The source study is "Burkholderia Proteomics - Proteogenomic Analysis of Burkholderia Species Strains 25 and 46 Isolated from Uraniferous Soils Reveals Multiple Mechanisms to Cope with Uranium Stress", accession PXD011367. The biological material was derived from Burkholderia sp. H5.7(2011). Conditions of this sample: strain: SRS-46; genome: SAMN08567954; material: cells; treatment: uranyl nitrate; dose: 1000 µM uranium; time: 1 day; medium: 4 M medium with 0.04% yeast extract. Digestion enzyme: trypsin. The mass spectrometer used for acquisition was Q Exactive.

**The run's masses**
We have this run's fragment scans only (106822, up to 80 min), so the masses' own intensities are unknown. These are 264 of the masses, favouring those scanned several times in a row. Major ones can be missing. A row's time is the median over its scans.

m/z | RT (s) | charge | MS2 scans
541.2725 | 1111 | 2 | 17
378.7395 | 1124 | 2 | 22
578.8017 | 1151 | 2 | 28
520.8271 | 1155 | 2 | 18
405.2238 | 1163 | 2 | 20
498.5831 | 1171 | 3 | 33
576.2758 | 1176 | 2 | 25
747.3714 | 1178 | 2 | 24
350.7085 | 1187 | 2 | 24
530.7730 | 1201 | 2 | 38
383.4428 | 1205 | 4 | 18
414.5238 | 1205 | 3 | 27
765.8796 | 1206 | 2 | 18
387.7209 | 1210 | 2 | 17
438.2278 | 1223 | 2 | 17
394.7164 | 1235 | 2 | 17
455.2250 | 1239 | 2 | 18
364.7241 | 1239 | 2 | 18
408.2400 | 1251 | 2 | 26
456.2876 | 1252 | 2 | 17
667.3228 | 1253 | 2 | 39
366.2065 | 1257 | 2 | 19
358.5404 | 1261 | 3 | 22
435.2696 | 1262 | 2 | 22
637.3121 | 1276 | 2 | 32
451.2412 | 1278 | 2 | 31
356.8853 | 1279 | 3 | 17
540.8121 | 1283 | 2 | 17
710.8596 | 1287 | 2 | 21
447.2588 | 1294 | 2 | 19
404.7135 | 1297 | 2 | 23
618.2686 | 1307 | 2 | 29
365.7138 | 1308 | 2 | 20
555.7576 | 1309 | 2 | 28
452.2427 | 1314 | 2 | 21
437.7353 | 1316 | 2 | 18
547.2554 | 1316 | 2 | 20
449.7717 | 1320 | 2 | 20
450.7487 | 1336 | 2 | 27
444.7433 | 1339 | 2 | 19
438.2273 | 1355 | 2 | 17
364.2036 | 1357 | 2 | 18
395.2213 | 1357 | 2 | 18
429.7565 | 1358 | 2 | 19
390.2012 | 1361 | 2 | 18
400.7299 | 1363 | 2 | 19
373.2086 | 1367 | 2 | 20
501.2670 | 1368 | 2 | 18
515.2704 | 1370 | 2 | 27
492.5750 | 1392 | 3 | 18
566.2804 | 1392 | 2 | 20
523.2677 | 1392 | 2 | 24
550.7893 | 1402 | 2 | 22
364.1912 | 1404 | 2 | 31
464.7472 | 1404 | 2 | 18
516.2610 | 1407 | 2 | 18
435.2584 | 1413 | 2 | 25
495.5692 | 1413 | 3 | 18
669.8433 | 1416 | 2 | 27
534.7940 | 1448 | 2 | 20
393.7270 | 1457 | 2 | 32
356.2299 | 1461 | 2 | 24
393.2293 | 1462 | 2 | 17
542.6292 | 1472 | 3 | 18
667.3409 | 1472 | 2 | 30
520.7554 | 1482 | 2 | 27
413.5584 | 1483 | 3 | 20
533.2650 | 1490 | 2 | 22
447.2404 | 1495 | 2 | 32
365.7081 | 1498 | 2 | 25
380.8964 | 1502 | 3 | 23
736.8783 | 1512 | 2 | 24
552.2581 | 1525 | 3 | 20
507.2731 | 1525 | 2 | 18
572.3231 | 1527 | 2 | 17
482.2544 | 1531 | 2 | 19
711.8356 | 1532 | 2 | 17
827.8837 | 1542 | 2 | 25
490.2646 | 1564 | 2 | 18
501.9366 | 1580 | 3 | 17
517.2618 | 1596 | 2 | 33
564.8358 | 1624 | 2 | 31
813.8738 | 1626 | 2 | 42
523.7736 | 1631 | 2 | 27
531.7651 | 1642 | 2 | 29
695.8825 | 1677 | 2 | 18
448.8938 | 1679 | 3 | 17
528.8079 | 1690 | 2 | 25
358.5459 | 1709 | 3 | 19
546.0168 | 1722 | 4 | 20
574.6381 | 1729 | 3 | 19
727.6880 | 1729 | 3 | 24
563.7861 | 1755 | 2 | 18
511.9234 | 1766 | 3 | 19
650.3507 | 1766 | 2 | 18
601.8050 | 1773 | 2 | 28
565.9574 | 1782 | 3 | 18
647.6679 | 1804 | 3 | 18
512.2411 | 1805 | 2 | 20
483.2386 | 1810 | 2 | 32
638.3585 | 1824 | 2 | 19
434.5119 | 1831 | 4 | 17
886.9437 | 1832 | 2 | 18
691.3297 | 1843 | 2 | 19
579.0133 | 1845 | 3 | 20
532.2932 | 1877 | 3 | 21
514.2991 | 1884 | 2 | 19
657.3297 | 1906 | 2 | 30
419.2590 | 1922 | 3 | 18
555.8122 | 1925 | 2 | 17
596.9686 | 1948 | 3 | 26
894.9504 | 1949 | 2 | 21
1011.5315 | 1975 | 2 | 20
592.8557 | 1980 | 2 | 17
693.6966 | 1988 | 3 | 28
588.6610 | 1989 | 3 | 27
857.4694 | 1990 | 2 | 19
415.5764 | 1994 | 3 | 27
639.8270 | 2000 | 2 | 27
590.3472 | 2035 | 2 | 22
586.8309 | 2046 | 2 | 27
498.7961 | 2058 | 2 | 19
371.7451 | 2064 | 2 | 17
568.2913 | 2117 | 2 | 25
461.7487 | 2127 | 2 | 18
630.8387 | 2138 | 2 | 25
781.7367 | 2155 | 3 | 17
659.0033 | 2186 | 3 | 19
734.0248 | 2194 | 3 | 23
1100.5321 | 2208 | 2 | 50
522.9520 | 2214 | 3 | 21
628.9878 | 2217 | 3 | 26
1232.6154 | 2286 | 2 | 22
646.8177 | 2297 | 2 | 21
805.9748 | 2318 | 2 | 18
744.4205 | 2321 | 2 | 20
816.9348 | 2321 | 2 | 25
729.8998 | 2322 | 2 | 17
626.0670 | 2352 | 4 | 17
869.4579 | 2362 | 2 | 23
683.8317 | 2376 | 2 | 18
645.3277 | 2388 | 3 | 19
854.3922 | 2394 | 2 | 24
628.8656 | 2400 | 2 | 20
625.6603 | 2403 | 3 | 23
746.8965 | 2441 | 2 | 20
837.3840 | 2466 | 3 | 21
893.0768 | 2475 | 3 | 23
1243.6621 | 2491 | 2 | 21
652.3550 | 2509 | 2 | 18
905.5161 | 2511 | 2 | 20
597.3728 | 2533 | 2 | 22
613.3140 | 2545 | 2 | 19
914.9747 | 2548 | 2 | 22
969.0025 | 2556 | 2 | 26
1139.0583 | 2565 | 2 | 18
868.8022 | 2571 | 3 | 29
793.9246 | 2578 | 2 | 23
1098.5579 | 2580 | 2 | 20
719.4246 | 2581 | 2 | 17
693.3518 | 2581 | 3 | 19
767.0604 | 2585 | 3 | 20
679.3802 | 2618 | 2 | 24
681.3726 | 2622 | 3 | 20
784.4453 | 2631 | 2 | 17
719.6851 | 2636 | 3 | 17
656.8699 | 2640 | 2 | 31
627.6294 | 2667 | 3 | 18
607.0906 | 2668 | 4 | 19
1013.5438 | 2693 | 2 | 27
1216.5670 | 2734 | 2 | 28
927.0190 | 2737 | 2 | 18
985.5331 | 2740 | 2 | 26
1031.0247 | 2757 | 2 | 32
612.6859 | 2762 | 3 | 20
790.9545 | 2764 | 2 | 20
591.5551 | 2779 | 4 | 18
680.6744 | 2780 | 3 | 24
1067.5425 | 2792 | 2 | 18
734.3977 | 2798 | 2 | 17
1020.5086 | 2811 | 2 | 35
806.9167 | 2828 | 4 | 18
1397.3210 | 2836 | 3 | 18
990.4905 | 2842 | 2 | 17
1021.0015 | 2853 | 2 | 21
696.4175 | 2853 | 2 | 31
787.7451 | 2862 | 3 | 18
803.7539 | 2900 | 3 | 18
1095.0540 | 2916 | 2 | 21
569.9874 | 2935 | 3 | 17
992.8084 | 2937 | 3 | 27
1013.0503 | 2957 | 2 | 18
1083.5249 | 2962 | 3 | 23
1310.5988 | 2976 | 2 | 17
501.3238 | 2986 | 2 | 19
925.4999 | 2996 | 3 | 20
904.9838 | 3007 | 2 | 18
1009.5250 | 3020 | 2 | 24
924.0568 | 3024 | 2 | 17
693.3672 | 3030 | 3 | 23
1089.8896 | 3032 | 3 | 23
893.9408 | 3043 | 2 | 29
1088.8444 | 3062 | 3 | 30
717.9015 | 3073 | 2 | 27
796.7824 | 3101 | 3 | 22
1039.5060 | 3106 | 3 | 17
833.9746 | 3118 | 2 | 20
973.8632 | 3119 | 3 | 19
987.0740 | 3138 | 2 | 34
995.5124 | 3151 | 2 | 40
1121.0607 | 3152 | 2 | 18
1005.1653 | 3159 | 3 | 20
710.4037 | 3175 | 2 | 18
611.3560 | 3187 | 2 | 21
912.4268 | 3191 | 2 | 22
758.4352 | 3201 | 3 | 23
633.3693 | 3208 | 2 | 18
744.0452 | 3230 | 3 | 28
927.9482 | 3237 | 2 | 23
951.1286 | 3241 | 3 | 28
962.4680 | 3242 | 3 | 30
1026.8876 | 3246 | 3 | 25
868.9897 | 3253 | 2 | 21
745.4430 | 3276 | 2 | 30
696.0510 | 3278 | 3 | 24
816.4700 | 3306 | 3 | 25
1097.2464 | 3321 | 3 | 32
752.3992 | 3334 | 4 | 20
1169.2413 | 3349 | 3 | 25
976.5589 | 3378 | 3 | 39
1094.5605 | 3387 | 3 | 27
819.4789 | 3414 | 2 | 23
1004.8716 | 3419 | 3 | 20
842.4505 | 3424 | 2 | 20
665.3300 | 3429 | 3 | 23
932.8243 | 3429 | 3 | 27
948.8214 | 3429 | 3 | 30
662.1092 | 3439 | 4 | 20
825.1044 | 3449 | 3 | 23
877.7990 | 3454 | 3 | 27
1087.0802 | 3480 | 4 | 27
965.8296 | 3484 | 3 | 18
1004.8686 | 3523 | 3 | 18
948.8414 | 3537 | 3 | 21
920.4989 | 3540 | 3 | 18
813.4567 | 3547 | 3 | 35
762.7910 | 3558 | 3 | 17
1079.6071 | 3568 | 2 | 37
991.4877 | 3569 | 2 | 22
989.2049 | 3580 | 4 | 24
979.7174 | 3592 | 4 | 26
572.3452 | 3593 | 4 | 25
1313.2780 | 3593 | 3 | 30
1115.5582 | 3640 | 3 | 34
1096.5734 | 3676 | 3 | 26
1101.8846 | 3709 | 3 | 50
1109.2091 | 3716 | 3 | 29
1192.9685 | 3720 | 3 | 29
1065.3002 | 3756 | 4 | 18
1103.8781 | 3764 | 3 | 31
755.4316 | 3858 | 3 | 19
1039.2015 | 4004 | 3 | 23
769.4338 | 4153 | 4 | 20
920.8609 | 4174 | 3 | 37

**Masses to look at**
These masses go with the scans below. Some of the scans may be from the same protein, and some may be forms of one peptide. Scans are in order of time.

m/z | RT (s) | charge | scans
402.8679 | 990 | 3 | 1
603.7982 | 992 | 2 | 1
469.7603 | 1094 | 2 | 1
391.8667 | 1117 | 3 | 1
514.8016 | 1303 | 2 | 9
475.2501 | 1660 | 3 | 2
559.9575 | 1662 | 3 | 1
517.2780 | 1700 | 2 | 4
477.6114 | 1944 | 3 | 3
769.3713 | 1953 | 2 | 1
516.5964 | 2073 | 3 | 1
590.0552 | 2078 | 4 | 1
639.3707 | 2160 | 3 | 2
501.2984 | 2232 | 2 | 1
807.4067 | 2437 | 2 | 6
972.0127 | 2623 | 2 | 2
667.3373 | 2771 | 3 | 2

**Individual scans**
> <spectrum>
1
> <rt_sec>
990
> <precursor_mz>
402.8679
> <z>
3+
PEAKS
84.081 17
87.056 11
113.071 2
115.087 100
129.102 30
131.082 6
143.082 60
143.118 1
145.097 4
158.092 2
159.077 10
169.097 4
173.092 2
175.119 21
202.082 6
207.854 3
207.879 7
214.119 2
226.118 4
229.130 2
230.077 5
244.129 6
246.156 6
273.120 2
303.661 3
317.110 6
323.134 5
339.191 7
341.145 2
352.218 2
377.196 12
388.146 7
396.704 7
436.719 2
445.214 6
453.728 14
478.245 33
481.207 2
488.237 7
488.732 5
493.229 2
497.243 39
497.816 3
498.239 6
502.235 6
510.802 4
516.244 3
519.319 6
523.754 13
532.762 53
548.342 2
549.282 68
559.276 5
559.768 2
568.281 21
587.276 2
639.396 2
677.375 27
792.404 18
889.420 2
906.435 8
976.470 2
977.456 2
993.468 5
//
Interpreted peaks: 84.08 immonium K-NH3, 87.06 immonium N, 115.09 a2+, 131.08 int(AS-CO), 143.08 b2+, 145.10 int(AT-CO), 158.09 y1-NH3+, 159.08 int(AS), 173.09 int(AT), 175.12 y1+, 202.08 int(SN), 214.12 b3+, 229.13 y2-NH3+, 230.08 int(ND), 244.13 int(DK), 246.16 y2+, 273.12 int(ASN), 317.11 int(SND), 339.19 y6++, 377.20 y3+, 388.15 int(ASND), 396.70 y7++, 445.21 y8-NH3++, 453.73 y8++, 478.25 y4+, 488.24 y9-H2O++, 488.73 y9-NH3++, 497.24 y9++, 523.75 y10-H2O++, 532.76 y10++, 549.28 y5+, 559.28 y11-H2O++, 559.77 y11-NH3++, 568.28 y11++, 677.38 y6+, 792.40 y7+, 889.42 y8-NH3+
Peptide call: AAASNDKATMAR, very strong, 99%

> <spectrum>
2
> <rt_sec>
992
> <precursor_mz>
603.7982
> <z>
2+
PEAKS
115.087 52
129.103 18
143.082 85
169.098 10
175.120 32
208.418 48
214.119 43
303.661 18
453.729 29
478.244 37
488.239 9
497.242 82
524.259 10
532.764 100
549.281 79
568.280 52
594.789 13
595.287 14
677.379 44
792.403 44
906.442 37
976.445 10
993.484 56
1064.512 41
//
Same neutral mass as scan 1, at another charge and at about the same time. Recurring here: scan 1's y4+, y5+, y6+, y7+, y8++, y9++, y10++ and y11++.
Interpreted peaks: 115.09 a2+, 143.08 b2+, 175.12 y1+, 214.12 b3+, 453.73 y8++, 478.24 y4+, 488.24 y9-H2O++, 497.24 y9++, 532.76 y10++, 549.28 y5+, 568.28 y11++, 594.79 precursor-H2O++, 595.29 precursor-NH3++, 677.38 y6+, 792.40 y7+, 906.44 y8+, 976.45 y9-NH3+, 993.48 y9+, 1064.51 y10+
Peptide call: AAASNDKATMAR, very strong, 99%

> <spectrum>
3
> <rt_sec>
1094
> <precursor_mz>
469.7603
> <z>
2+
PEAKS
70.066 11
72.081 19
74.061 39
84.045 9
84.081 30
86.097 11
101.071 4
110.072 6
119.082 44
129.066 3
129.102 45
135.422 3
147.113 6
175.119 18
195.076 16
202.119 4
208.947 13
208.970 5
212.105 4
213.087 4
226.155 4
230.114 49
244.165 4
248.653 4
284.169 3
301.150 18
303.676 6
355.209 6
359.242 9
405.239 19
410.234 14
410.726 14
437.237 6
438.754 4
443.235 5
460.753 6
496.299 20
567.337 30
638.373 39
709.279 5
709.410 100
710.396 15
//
Interpreted peaks: 74.06 a1+, 84.05 immonium Q-NH3, 86.10 immonium L/I, 101.07 immonium Q, 110.07 immonium H, 175.12 y1+, 202.12 a2+, 212.11 b2-H2O+, 213.09 b2-NH3+, 230.11 b2+, 248.65 y4++, 284.17 y5++, 301.15 b3+, 355.21 y7++, 359.24 y3+, 410.73 y8-NH3++, 460.75 precursor-H2O++, 496.30 y4+, 567.34 y5+, 638.37 y6+, 709.41 y7+
Peptide call: TQAAAHALR, very strong, 99%

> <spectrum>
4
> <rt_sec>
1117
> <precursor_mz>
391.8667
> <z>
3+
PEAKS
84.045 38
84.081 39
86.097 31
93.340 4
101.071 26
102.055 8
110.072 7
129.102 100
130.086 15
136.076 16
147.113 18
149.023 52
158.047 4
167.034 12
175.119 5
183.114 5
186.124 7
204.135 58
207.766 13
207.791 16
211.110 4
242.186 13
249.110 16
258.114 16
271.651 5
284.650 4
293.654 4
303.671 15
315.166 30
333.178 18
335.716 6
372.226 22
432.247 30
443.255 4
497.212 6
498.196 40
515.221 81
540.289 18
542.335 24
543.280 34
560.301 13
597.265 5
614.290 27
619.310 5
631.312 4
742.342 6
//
Interpreted peaks: 84.05 immonium E-H2O, 84.08 immonium K-NH3, 101.07 a1+, 102.06 immonium E, 129.10 y1-H2O+, 130.09 y1-NH3+, 147.11 y1+, 186.12 y2-H2O+, 204.14 y2+, 249.11 b4-H2O++, 258.11 b4++, 271.65 y5-H2O++, 315.17 y3-H2O+, 333.18 y3+, 432.25 y4+, 497.21 b4-H2O+, 498.20 b4-NH3+, 515.22 b4+, 543.28 y5-NH3+, 560.30 y5+, 597.27 b5-NH3+, 614.29 b5+, 742.34 b6+
Peptide call: QRDDVQVEGK, very strong, 99%

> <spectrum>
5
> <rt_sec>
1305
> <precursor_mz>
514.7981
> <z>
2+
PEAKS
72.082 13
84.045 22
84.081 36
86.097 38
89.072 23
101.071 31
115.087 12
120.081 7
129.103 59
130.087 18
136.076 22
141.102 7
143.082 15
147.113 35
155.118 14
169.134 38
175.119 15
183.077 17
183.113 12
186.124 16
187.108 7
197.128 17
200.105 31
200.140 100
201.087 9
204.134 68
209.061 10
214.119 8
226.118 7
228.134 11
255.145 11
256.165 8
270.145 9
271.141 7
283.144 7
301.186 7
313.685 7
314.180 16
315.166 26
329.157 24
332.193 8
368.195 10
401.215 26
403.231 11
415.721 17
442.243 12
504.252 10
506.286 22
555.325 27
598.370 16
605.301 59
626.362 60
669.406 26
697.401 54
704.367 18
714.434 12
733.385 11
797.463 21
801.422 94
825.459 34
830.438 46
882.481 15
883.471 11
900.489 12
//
Interpreted peaks: 84.05 immonium Q-NH3, 84.08 immonium K-NH3, 86.10 immonium L/I, 101.07 immonium Q, 129.10 y1-H2O+, 130.09 y1-NH3+, 147.11 y1+, 186.12 y2-H2O+, 187.11 y2-NH3+, 204.13 y2+, 256.17 int(LAA), 271.14 int(AAQ), 313.69 b6++, 314.18 y3-H2O+, 315.17 y3-NH3+, 329.16 b3+, 332.19 y3+, 403.23 y4+, 442.24 b4+, 506.29 precursor-NH3++, 555.33 b5+, 598.37 a6+, 626.36 b6+, 669.41 a7+, 697.40 b7+, 797.46 a8+, 825.46 b8+, 882.48 b9+
Peptide call: RGDLLAAQGK, very strong, 99%

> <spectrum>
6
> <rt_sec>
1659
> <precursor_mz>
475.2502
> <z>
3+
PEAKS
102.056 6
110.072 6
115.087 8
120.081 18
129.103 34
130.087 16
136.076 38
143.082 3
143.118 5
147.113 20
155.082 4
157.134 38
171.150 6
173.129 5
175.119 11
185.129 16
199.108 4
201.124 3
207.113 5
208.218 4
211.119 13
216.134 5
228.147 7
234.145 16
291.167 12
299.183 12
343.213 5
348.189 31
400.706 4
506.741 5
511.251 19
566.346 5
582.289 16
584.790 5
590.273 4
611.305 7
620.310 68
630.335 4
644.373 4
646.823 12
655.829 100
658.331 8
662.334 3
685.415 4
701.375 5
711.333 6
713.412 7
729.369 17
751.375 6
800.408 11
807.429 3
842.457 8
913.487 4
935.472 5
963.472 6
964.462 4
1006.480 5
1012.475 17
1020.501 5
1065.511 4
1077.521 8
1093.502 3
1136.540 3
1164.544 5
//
Interpreted peaks: 102.06 immonium E, 115.09 int(AA-CO), 120.08 immonium F, 129.10 y1-H2O+, 130.09 y1-NH3+, 136.08 immonium Y, 143.08 int(AA), 147.11 y1+, 155.08 int(PG), 157.13 a2+, 185.13 b2+, 216.13 y2-H2O+, 228.15 int(AR), 234.15 y2+, 291.17 y3+, 299.18 int(AAR), 348.19 y4+, 506.74 y10++, 511.25 y5+, 566.35 b6+, 582.29 y6+, 584.79 y11++, 611.31 y12-H2O++, 620.31 y12++, 646.82 y13-H2O++, 655.83 y13++, 685.42 a7+, 711.33 y7+, 713.41 b7+, 842.46 b8+, 913.49 b9+, 1012.48 y10+
Peptide call: LAARPGFEAYGGSK, very strong, 99%

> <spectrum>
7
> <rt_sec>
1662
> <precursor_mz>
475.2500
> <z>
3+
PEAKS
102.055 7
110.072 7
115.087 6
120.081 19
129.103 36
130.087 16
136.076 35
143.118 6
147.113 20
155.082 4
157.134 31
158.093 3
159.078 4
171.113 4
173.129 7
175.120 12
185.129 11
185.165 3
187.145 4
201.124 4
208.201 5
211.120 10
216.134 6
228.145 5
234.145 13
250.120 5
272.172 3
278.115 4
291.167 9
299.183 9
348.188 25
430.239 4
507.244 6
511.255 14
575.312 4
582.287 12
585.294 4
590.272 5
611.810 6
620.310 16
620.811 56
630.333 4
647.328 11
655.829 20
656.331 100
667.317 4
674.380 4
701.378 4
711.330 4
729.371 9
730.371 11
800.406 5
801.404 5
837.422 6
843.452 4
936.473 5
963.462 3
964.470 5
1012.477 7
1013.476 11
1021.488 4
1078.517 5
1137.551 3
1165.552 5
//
Same precursor as scan 6 and at about the same time. The peaks in common include that scan's y3+, y4+, y5+, y6+, y7+, y10+, y12++ and y13++.
Interpreted peaks: 102.06 immonium E, 120.08 immonium F, 129.10 y1-H2O+, 130.09 y1-NH3+, 136.08 immonium Y, 147.11 y1+, 157.13 a2+, 185.13 b2+, 216.13 y2-H2O+, 234.15 y2+, 278.12 int(YGG), 291.17 y3+, 299.18 int(AAR), 348.19 y4+, 511.26 y5+, 582.29 y6+, 620.31 y12++, 655.83 y13++, 711.33 y7+, 1012.48 y10+
Peptide call: LAARPGFEAYGGSK, very strong, 99%

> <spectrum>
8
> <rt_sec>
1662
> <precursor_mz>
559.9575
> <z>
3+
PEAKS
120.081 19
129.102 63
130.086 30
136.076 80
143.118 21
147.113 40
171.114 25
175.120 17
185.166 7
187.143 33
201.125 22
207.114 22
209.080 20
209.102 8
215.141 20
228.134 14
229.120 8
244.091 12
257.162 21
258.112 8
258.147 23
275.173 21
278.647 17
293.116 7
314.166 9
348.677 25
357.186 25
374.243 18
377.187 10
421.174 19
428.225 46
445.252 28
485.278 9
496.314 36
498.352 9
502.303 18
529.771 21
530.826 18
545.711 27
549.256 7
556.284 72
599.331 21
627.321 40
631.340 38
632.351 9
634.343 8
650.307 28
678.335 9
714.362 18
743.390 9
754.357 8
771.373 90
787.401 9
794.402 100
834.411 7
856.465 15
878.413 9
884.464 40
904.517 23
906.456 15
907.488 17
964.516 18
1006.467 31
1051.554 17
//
Interpreted peaks: 129.10 y1-H2O+, 130.09 y1-NH3+, 136.08 immonium Y, 143.12 int(GL-CO), 147.11 y1+, 171.11 int(GL), 228.13 int(QV), 257.16 y2-H2O+, 258.11 int(EQ), 258.15 y2-NH3+, 275.17 y2+, 278.65 b5++, 293.12 int(YE), 314.17 b6++, 348.68 b7-H2O++, 374.24 y3+, 377.19 b8-H2O++, 421.17 int(YEQ), 485.28 y4-NH3+, 502.30 y4+, 556.28 b5+, 599.33 a6+, 627.32 b6+, 631.34 y5+, 714.36 b7+, 754.36 b8-NH3+, 771.37 b8+, 794.40 y6+, 856.47 a9+, 884.46 b9+, 907.49 y7+, 964.52 y8+, 1051.55 y9+
Peptide call: RQAAEASGLYEQVQK, very strong, 99%

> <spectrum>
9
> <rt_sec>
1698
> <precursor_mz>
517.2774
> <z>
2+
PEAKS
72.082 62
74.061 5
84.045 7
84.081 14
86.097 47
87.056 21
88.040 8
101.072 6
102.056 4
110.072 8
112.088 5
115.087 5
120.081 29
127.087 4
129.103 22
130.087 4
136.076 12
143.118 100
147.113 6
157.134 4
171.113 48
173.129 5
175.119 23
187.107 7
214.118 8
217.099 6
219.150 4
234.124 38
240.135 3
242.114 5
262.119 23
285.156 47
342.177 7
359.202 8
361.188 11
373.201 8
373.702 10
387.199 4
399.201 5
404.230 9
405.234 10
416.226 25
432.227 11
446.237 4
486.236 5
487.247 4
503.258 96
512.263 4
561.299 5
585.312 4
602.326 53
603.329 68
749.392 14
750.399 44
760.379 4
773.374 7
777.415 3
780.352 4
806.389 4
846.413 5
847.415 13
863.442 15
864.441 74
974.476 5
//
Interpreted peaks: 72.08 immonium V, 87.06 immonium N, 112.09 immonium R-NH3, 120.08 immonium F, 143.12 a2+, 171.11 b2+, 175.12 y1+, 187.11 int(VS), 214.12 int(VN), 234.12 int(NF-CO), 242.11 int(SGP), 262.12 int(NF), 285.16 b3+, 342.18 y3-NH3+, 359.20 y3+, 361.19 int(VNF), 399.20 y4-NH3+, 404.23 a4+, 416.23 y4+, 432.23 b4+, 486.24 y5-NH3+, 503.26 y5+, 602.33 y6+, 749.39 y7+, 846.41 y8-NH3+, 863.44 y8+
Peptide call: AVNFVSGPSR, very strong, 99%

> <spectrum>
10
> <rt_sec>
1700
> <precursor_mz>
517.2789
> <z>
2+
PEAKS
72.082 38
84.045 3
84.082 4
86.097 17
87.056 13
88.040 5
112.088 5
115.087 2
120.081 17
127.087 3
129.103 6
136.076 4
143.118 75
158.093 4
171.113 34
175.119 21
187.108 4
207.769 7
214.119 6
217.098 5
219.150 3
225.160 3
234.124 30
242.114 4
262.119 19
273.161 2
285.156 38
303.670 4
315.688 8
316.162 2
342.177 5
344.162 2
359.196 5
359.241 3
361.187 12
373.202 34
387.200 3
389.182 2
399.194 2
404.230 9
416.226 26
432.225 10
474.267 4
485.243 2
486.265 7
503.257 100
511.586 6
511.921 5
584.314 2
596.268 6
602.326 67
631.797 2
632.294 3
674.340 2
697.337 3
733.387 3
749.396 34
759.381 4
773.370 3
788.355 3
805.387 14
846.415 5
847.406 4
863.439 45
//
The same precursor as scan 9 and at about the same time. Shared peaks include scan 9's b3+, b4+, y1+, y4+, y5+, y6+, y7+ and y8+.
Interpreted peaks: 72.08 immonium V, 87.06 immonium N, 112.09 immonium R-NH3, 120.08 immonium F, 143.12 a2+, 158.09 y1-NH3+, 171.11 b2+, 175.12 y1+, 187.11 int(VS), 214.12 int(VN), 234.12 int(NF-CO), 242.11 int(SGP), 262.12 int(NF), 285.16 b3+, 342.18 y3-NH3+, 361.19 int(VNF), 404.23 a4+, 416.23 y4+, 432.23 b4+, 485.24 y5-H2O+, 503.26 y5+, 584.31 y6-H2O+, 602.33 y6+, 749.40 y7+, 846.42 y8-NH3+, 863.44 y8+
Peptide call: AVNFVSGPSR, very strong, 99%

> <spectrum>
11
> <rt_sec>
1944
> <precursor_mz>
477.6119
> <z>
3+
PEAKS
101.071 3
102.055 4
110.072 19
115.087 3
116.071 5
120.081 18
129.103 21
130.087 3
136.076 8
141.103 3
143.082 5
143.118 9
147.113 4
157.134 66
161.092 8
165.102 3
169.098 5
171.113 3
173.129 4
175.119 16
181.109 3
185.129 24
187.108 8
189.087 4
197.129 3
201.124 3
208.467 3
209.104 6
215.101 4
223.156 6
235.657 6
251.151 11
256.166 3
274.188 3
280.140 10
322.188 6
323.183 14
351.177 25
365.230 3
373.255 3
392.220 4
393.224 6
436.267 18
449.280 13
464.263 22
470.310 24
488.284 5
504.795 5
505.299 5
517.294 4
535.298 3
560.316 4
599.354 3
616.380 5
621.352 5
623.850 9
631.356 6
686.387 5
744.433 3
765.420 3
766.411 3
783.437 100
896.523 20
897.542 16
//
Interpreted peaks: 102.06 immonium E, 110.07 immonium H, 115.09 int(AA-CO), 143.08 int(AA), 157.13 a2+, 175.12 y1+, 181.11 int(AH-CO), 185.13 b2+, 197.13 int(PV), 209.10 int(AH), 223.16 int(HL-CO), 235.66 y4++, 251.15 int(HL), 256.17 b3+, 274.19 y2+, 280.14 int(AAH), 322.19 int(AHL), 351.18 int(AAAH), 373.26 y3+, 392.22 y7++, 393.22 int(AAHL), 470.31 y4+, 517.29 y9++, 535.30 b6+, 599.35 y5+, 623.85 y12++, 686.39 y6+, 765.42 y7-H2O+, 766.41 y7-NH3+, 783.44 y7+, 896.52 y8+
Peptide call: ALAAAHLPSEPVVR, strong, 90%; or AIAAAHLPSEPVVR, very weak, 10%

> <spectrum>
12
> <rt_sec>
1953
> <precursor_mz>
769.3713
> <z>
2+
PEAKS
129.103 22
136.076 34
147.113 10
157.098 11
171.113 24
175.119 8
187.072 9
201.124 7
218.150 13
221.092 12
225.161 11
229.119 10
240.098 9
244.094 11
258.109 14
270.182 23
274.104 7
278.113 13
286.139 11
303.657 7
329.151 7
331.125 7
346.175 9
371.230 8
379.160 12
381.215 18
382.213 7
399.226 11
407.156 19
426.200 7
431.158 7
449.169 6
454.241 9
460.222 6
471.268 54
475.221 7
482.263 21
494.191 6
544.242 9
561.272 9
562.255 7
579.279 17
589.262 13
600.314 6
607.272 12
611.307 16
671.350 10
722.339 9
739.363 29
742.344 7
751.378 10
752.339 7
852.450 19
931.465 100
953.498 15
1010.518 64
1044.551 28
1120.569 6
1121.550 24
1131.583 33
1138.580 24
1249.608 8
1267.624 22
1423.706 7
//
Interpreted peaks: 136.08 immonium Y, 175.12 y1+, 221.09 b2+, 244.09 int(GGE), 274.10 int(GES), 278.11 b3+, 331.13 int(GGES), 379.16 a4+, 407.16 b4+, 426.20 int(AEPQ), 454.24 y4-NH3+, 471.27 y4+, 494.19 b5+, 579.28 a6+, 589.26 b6-H2O+, 600.31 y5+, 607.27 b6+, 671.35 y6+, 751.38 y7-NH3+, 931.47 y8+, 1044.55 y9+, 1131.58 y10+
Peptide call: YGGESLYPAEPQAR, very strong, 99%

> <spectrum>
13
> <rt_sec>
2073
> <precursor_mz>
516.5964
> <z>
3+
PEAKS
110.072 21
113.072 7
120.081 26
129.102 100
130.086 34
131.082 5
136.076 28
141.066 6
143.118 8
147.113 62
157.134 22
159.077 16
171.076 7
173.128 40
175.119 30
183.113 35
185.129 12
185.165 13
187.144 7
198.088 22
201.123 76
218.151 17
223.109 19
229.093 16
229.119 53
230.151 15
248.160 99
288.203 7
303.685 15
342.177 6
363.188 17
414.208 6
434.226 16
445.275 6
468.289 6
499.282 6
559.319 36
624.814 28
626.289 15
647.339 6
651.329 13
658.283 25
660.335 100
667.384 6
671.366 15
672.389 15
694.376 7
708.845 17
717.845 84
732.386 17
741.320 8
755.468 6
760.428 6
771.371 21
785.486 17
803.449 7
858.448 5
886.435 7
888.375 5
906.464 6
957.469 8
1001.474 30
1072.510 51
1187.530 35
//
Interpreted peaks: 120.08 immonium F, 129.10 y1-H2O+, 130.09 y1-NH3+, 147.11 y1+, 157.13 int(LA-CO), 185.13 int(LA), 201.12 a2+, 229.12 b2+, 230.15 y2-H2O+, 248.16 y2+, 363.19 y3+, 414.21 int(AGER), 434.23 y4+, 624.81 y11++, 651.33 y12-H2O++, 660.34 y12++, 694.38 y6+, 708.85 y13-H2O++, 717.85 y13++, 906.46 y8+, 1001.47 b9+
Peptide call: LDAGERPDFLADTK, very strong, 99%

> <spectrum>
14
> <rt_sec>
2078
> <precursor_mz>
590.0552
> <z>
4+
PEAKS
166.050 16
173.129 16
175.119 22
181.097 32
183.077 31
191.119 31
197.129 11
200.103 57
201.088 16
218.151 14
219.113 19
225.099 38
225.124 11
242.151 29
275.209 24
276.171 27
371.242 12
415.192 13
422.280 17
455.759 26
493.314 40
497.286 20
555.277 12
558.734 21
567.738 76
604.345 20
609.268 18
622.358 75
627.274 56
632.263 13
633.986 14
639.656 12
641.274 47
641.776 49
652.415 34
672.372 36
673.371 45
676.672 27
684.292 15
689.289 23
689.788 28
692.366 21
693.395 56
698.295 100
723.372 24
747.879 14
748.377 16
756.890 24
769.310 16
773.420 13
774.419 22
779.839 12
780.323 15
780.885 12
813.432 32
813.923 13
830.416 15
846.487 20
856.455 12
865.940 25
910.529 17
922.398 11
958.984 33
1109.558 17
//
Interpreted peaks: 183.08 b2-NH3+, 200.10 b2+, 218.15 y2+, 555.28 y9++, 639.66 y16+++, 723.37 y12++, 780.89 y13++, 830.42 y14++, 865.94 y15++, 958.98 y16++, 1109.56 y9+
Peptide call: AQLQWAVDHAKDDEYKQIAK, strong, 85%

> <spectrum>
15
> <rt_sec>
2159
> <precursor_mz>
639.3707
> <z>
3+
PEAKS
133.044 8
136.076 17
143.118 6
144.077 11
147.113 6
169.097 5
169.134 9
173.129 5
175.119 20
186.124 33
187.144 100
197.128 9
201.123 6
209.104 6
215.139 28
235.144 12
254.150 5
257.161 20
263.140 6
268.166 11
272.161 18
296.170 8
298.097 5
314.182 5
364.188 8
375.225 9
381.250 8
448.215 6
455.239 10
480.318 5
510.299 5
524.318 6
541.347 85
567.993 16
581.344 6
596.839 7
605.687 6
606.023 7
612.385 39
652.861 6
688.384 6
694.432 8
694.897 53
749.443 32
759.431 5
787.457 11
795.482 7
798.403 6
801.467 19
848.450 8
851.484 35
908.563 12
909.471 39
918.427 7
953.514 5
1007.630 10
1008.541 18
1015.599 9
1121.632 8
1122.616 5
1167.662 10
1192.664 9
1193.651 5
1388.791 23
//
Interpreted peaks: 133.04 immonium C(cam), 169.10 int(AP), 175.12 y1+, 186.12 int(GK), 187.14 a2+, 197.13 b2-H2O+, 209.10 int(HA), 215.14 b2+, 254.15 b3-H2O+, 257.16 int(AGK), 268.17 int(PVA), 272.16 b3+, 298.10 int(C[Carbamidomethyl]H), 314.18 int(GAGK), 375.23 y7++, 381.25 int(PVAL), 455.24 y8++, 480.32 int(PVALV), 510.30 b6-H2O+, 524.32 y5-NH3+, 541.35 y5+, 567.99 y17+++, 596.84 y11++, 605.69 y18+++, 606.02 y18+++ iso1, 612.39 y6+, 652.86 b13++, 688.38 b14++, 694.90 y13++, 749.44 y7+, 787.46 y15++, 795.48 b9+, 851.48 y17++, 908.56 b10+, 909.47 y8+, 1007.63 b11+, 1008.54 y9+, 1121.63 y10+, 1167.66 b12+, 1192.66 y11+, 1388.79 y13+
Peptide call: TLGAGKPVALVC[Carbamidomethyl]HAPGVLR, very strong, 99%

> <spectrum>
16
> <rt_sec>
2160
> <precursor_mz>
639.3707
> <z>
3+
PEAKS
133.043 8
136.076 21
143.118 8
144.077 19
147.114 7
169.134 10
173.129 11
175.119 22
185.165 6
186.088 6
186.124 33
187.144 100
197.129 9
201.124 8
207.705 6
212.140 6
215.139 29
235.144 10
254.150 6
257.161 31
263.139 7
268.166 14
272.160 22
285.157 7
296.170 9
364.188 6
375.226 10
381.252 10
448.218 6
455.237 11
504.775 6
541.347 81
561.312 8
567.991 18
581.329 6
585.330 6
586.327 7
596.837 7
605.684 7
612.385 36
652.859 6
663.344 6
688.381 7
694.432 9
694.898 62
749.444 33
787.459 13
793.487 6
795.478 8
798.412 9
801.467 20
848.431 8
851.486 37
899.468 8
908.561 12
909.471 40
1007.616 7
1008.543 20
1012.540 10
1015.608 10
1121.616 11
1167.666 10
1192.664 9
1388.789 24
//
Same precursor as scan 15 and at about the same time. The peaks in common include that scan's y11+, y11++, y13+, y13++, y15++, y17++, y17+++ and y18+++.
Interpreted peaks: 133.04 immonium C(cam), 175.12 y1+, 186.09 int(GAG), 186.12 int(GK), 187.14 a2+, 197.13 b2-H2O+, 215.14 b2+, 254.15 b3-H2O+, 257.16 int(AGK), 268.17 int(PVA), 272.16 b3+, 375.23 y7++, 381.25 int(PVAL), 455.24 y8++, 504.78 y9++, 541.35 y5+, 561.31 y10++, 567.99 y17+++, 596.84 y11++, 605.68 y18+++, 612.39 y6+, 652.86 b13++, 688.38 b14++, 694.90 y13++, 749.44 y7+, 787.46 y15++, 795.48 b9+, 851.49 y17++, 908.56 b10+, 909.47 y8+, 1008.54 y9+, 1121.62 y10+, 1167.67 b12+, 1192.66 y11+, 1388.79 y13+
Peptide call: TLGAGKPVALVC[Carbamidomethyl]HAPGVLR, very strong, 99%

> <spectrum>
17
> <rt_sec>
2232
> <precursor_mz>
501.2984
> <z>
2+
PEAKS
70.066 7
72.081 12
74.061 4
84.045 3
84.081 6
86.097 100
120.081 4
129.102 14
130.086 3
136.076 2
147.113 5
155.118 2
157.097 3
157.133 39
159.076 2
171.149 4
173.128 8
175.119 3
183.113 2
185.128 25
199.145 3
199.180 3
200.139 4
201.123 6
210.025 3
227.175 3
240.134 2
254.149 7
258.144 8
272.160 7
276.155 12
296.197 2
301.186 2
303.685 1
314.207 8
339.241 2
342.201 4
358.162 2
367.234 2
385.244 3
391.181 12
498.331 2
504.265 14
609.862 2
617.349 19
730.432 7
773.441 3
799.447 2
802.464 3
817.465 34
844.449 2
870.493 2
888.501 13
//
Interpreted peaks: 84.05 immonium E-H2O, 84.08 immonium K-NH3, 86.10 immonium L/I, 129.10 y1-H2O+, 130.09 y1-NH3+, 147.11 y1+, 157.13 a2+, 159.08 int(AS), 173.13 int(SL-CO), 183.11 int(SL-H2O), 185.13 b2+, 199.18 int(LL-CO), 201.12 int(SL), 227.18 int(LL), 254.15 b3-H2O+, 258.14 y2-H2O+, 272.16 b3+, 276.16 y2+, 296.20 int(SLL-H2O), 314.21 int(SLL), 342.20 int(LLD), 358.16 int(LDE), 367.23 b4-H2O+, 385.24 b4+, 391.18 y3+, 498.33 b5+, 504.27 y4+, 617.35 y5+, 730.43 y6+, 799.45 y7-H2O+, 817.47 y7+, 870.49 y8-H2O+, 888.50 y8+
Peptide call: LASLLLDEK, very strong, 99%

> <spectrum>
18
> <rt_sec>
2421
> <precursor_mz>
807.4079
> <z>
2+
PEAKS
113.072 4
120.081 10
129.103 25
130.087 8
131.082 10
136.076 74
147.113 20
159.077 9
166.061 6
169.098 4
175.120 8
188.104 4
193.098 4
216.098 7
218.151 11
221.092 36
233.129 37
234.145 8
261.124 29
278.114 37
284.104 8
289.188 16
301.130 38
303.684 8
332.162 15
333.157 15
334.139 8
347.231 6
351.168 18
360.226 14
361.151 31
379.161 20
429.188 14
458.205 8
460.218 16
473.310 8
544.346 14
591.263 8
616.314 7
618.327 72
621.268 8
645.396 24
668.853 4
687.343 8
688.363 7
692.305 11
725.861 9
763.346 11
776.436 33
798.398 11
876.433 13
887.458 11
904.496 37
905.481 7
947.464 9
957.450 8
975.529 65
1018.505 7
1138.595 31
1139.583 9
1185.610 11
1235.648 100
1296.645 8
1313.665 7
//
Interpreted peaks: 129.10 y1-H2O+, 130.09 y1-NH3+, 131.08 int(GT-CO), 136.08 immonium Y, 147.11 y1+, 159.08 int(GT), 193.10 a2+, 216.10 int(GGT), 218.15 y2+, 221.09 b2+, 233.13 int(PY-CO), 261.12 int(PY), 278.11 b3+, 289.19 y3+, 332.16 int(PYA), 351.17 a4+, 360.23 y4+, 361.15 b4-H2O+, 379.16 b4+, 458.21 b5-H2O+, 460.22 int(PYAQ), 473.31 y5+, 544.35 y6+, 591.26 int(PYAQM), 618.33 y12++, 621.27 b6-H2O+, 645.40 y7+, 668.85 y13++, 688.36 y14-H2O++, 692.31 b7-H2O+, 776.44 y8+, 798.40 precursor-H2O++, 904.50 y9+, 975.53 y10+, 1138.60 y11+, 1235.65 y12+
Peptide call: YGGTPYAQMTALAAAK, very strong, 99%

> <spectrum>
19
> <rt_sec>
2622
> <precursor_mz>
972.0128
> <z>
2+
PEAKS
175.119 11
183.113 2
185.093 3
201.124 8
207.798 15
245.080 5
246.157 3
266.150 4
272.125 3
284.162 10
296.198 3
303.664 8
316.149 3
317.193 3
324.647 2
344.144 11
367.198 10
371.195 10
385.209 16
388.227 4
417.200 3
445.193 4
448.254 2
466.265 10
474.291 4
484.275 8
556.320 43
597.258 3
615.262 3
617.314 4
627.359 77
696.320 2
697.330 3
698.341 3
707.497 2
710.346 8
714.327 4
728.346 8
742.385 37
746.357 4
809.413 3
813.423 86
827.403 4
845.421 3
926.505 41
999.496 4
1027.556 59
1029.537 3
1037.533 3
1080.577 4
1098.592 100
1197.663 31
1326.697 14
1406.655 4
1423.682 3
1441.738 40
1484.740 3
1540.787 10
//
Interpreted peaks: 175.12 y1+, 183.11 b2-H2O+, 201.12 b2+, 246.16 y2+, 284.16 b3-H2O+, 316.15 int(TVD), 317.19 y3+, 344.14 int(VDE), 371.20 int(LADA), 385.21 b4-H2O+, 388.23 y4+, 417.20 int(TTVD), 445.19 int(TVDE), 484.28 b5-H2O+, 556.32 y6+, 617.31 b6+, 627.36 y7+, 728.35 b7-H2O+, 742.39 y8+, 746.36 b7+, 813.42 y9+, 845.42 b8+, 926.51 y10+, 999.50 b10-H2O+, 1027.56 y11+, 1080.58 y12-H2O+, 1098.59 y12+, 1197.66 y13+, 1326.70 y14+, 1441.74 y15+, 1484.74 b15+, 1540.79 y16+
Peptide call: LSTTVDEVATLADAPAAAAR, very strong, 99%

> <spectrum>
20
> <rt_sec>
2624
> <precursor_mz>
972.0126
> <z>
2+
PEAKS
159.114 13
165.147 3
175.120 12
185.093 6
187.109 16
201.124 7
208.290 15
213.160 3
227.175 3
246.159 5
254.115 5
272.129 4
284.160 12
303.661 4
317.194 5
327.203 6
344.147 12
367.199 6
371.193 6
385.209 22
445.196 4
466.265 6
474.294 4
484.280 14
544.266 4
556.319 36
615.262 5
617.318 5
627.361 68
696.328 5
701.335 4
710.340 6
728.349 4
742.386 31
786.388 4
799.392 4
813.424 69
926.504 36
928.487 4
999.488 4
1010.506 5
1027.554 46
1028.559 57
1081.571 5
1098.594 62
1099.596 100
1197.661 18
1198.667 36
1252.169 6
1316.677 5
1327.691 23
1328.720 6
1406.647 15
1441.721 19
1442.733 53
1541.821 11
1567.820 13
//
Same precursor as scan 19 and at about the same time. The peaks in common include that scan's y7+, y8+, y9+, y10+, y11+, y12+, y13+ and y15+.
Interpreted peaks: 175.12 y1+, 201.12 b2+, 246.16 y2+, 284.16 b3-H2O+, 317.19 y3+, 344.15 int(VDE), 371.19 int(LADA), 385.21 b4-H2O+, 445.20 int(TVDE), 484.28 b5-H2O+, 556.32 y6+, 617.32 b6+, 627.36 y7+, 728.35 b7-H2O+, 742.39 y8+, 813.42 y9+, 926.50 y10+, 1027.55 y11+, 1028.56 y11+ iso1, 1081.57 y12-NH3+, 1098.59 y12+, 1197.66 y13+, 1441.72 y15+
Peptide call: LSTTVDEVATLADAPAAAAR, very strong, 99%

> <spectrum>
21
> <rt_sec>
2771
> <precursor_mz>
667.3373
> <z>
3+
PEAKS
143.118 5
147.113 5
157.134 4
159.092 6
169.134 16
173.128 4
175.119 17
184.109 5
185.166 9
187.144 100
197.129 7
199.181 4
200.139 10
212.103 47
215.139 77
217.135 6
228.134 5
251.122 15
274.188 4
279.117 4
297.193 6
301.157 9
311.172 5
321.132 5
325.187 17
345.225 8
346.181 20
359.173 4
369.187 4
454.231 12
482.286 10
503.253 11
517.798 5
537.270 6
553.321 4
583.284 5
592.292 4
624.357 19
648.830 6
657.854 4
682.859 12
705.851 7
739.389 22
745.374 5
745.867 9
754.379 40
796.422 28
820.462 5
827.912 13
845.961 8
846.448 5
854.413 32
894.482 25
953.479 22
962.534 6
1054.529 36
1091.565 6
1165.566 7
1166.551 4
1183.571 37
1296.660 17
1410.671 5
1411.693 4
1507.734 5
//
Interpreted peaks: 175.12 y1+, 184.11 int(PN-CO), 187.14 a2+, 197.13 b2-H2O+, 200.14 int(NI-CO), 212.10 int(PN), 215.14 b2+, 228.13 int(NI), 251.12 int(MF-CO), 274.19 y2+, 279.12 int(MF), 325.19 int(PNI), 345.23 y3+, 346.18 b3+, 359.17 int(FPN), 454.23 int(PNIE), 482.29 y4+, 553.32 y5+, 583.28 y11-H2O++, 592.29 y11++, 624.36 y6+, 648.83 y12++, 705.85 y13++, 739.39 y7+, 745.37 y14-H2O++, 745.87 y14-NH3++, 754.38 y14++, 827.91 y15++, 854.41 y8+, 953.48 y9+, 1054.53 y10+, 1165.57 y11-H2O+, 1166.55 y11-NH3+, 1183.57 y11+, 1296.66 y12+, 1507.73 y14+
Peptide call: TLMFPNIETVDDAAHAVR, very strong, 99%

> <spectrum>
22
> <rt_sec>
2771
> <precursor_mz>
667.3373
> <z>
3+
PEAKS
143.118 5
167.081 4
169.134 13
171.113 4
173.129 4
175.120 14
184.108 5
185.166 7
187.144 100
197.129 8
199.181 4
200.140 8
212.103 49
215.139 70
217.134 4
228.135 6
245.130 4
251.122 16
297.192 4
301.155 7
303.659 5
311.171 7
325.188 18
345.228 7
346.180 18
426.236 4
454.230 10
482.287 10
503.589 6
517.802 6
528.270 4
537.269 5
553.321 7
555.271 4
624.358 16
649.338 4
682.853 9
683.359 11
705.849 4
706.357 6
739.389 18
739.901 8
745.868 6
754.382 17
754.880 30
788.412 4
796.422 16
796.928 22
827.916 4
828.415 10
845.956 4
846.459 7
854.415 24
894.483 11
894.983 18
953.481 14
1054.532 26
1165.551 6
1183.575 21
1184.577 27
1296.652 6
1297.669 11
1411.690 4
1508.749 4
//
Same precursor as scan 21 and at about the same time. Recurring here: that scan's y8+, y9+, y10+, y11+, y12+, y13++, y14++ and y15++.
Interpreted peaks: 143.12 int(AV-CO), 171.11 int(AV), 175.12 y1+, 184.11 int(PN-CO), 187.14 a2+, 197.13 b2-H2O+, 200.14 int(NI-CO), 212.10 int(PN), 215.14 b2+, 217.13 int(FP-CO), 228.14 int(NI), 245.13 int(FP), 325.19 int(PNI), 345.23 y3+, 346.18 b3+, 454.23 int(PNIE), 482.29 y4+, 553.32 y5+, 624.36 y6+, 705.85 y13++, 739.39 y7+, 745.87 y14-NH3++, 754.38 y14++, 754.88 y14++ iso1, 827.92 y15++, 854.42 y8+, 953.48 y9+, 1054.53 y10+, 1165.55 y11-H2O+, 1183.58 y11+, 1184.58 y11+ iso1, 1296.65 y12+
Peptide call: TLMFPNIETVDDAAHAVR, very strong, 99%

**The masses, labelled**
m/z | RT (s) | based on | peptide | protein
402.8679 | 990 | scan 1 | AAASNDKATMAR | Ancillary SecYEG translocon subunit (A0A102LMW9)
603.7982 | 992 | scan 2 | AAASNDKATMAR | Ancillary SecYEG translocon subunit (A0A102LMW9)
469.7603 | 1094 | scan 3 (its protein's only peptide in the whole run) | TQAAAHALR | ygaD (rests on one peptide)
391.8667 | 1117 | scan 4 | QRDDVQVEGK | Malate synthase (A0A0J5WH90)
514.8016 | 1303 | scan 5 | RGDLLAAQGK | Ancillary SecYEG translocon subunit (A0A102LMW9)
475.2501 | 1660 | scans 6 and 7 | LAARPGFEAYGGSK | Glutathione S-transferase (A0A103R2S4)
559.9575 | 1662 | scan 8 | RQAAEASGLYEQVQK | Ancillary SecYEG translocon subunit (A0A102LMW9) (or a close relative)
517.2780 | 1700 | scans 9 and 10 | AVNFVSGPSR | LUD domain-containing protein (A0A2S8I2A2)
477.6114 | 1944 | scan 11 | ALAAAHLPSEPVVR | 2-dehydro-3-deoxyglucarate aldolase (A0A117WTV5)
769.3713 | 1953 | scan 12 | YGGESLYPAEPQAR | Glutathione S-transferase (A0A103R2S4)
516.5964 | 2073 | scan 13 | LDAGERPDFLADTK | Malate synthase (A0A0J5WH90)
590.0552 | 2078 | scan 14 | AQLQWAVDHAKDDEYKQIAK | Ancillary SecYEG translocon subunit (A0A102LMW9)
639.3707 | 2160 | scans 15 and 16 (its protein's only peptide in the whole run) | TLGAGKPVALVC[Carbamidomethyl]HAPGVLR | Type 1 glutamine amidotransferase domain-containing protein (A0AB74D3P5) (rests on one peptide)
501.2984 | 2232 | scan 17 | LASLLLDEK | Ancillary SecYEG translocon subunit (A0A102LMW9)
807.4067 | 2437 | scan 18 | YGGTPYAQMTALAAAK | Ancillary SecYEG translocon subunit (A0A102LMW9)
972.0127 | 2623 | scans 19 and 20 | LSTTVDEVATLADAPAAAAR | LUD domain-containing protein (A0A2S8I2A2)
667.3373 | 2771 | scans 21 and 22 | TLMFPNIETVDDAAHAVR | 2-dehydro-3-deoxyglucarate aldolase (A0A117WTV5)

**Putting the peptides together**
- Scans 1, 2, 5, 8, 14, 17 and 18: 6 peptides of Ancillary SecYEG translocon subunit (WI38_02320, A0A102LMW9, Burkholderia ubonensis). These scans cover residues 47-73, 82-97, 110-129, 132-140 and 165-174 of its 209 residues. 1 of the peptides could also come from a close relative.
- Scans 4 and 13: 2 peptides of Malate synthase (VL15_22735, A0A0J5WH90, Burkholderia cepacia). These scans cover residues 58-71 and 393-402 of its 530 residues.
- Scans 6, 7 and 12: 2 peptides of Glutathione S-transferase (WJ33_32630, A0A103R2S4, Burkholderia ubonensis). These scans cover residues 77-90 and 192-205 of its 207 residues.
- Scans 9, 10, 19 and 20: 2 peptides of LUD domain-containing protein (C5615_35670, A0A2S8I2A2, Burkholderia cepacia). These scans cover residues 62-81 and 185-194 of its 220 residues.
- Scans 11, 21 and 22: 2 peptides of 2-dehydro-3-deoxyglucarate aldolase (BW685_15770, A0A117WTV5, Burkholderia ubonensis). These scans cover residues 63-76 and 95-112 of its 261 residues.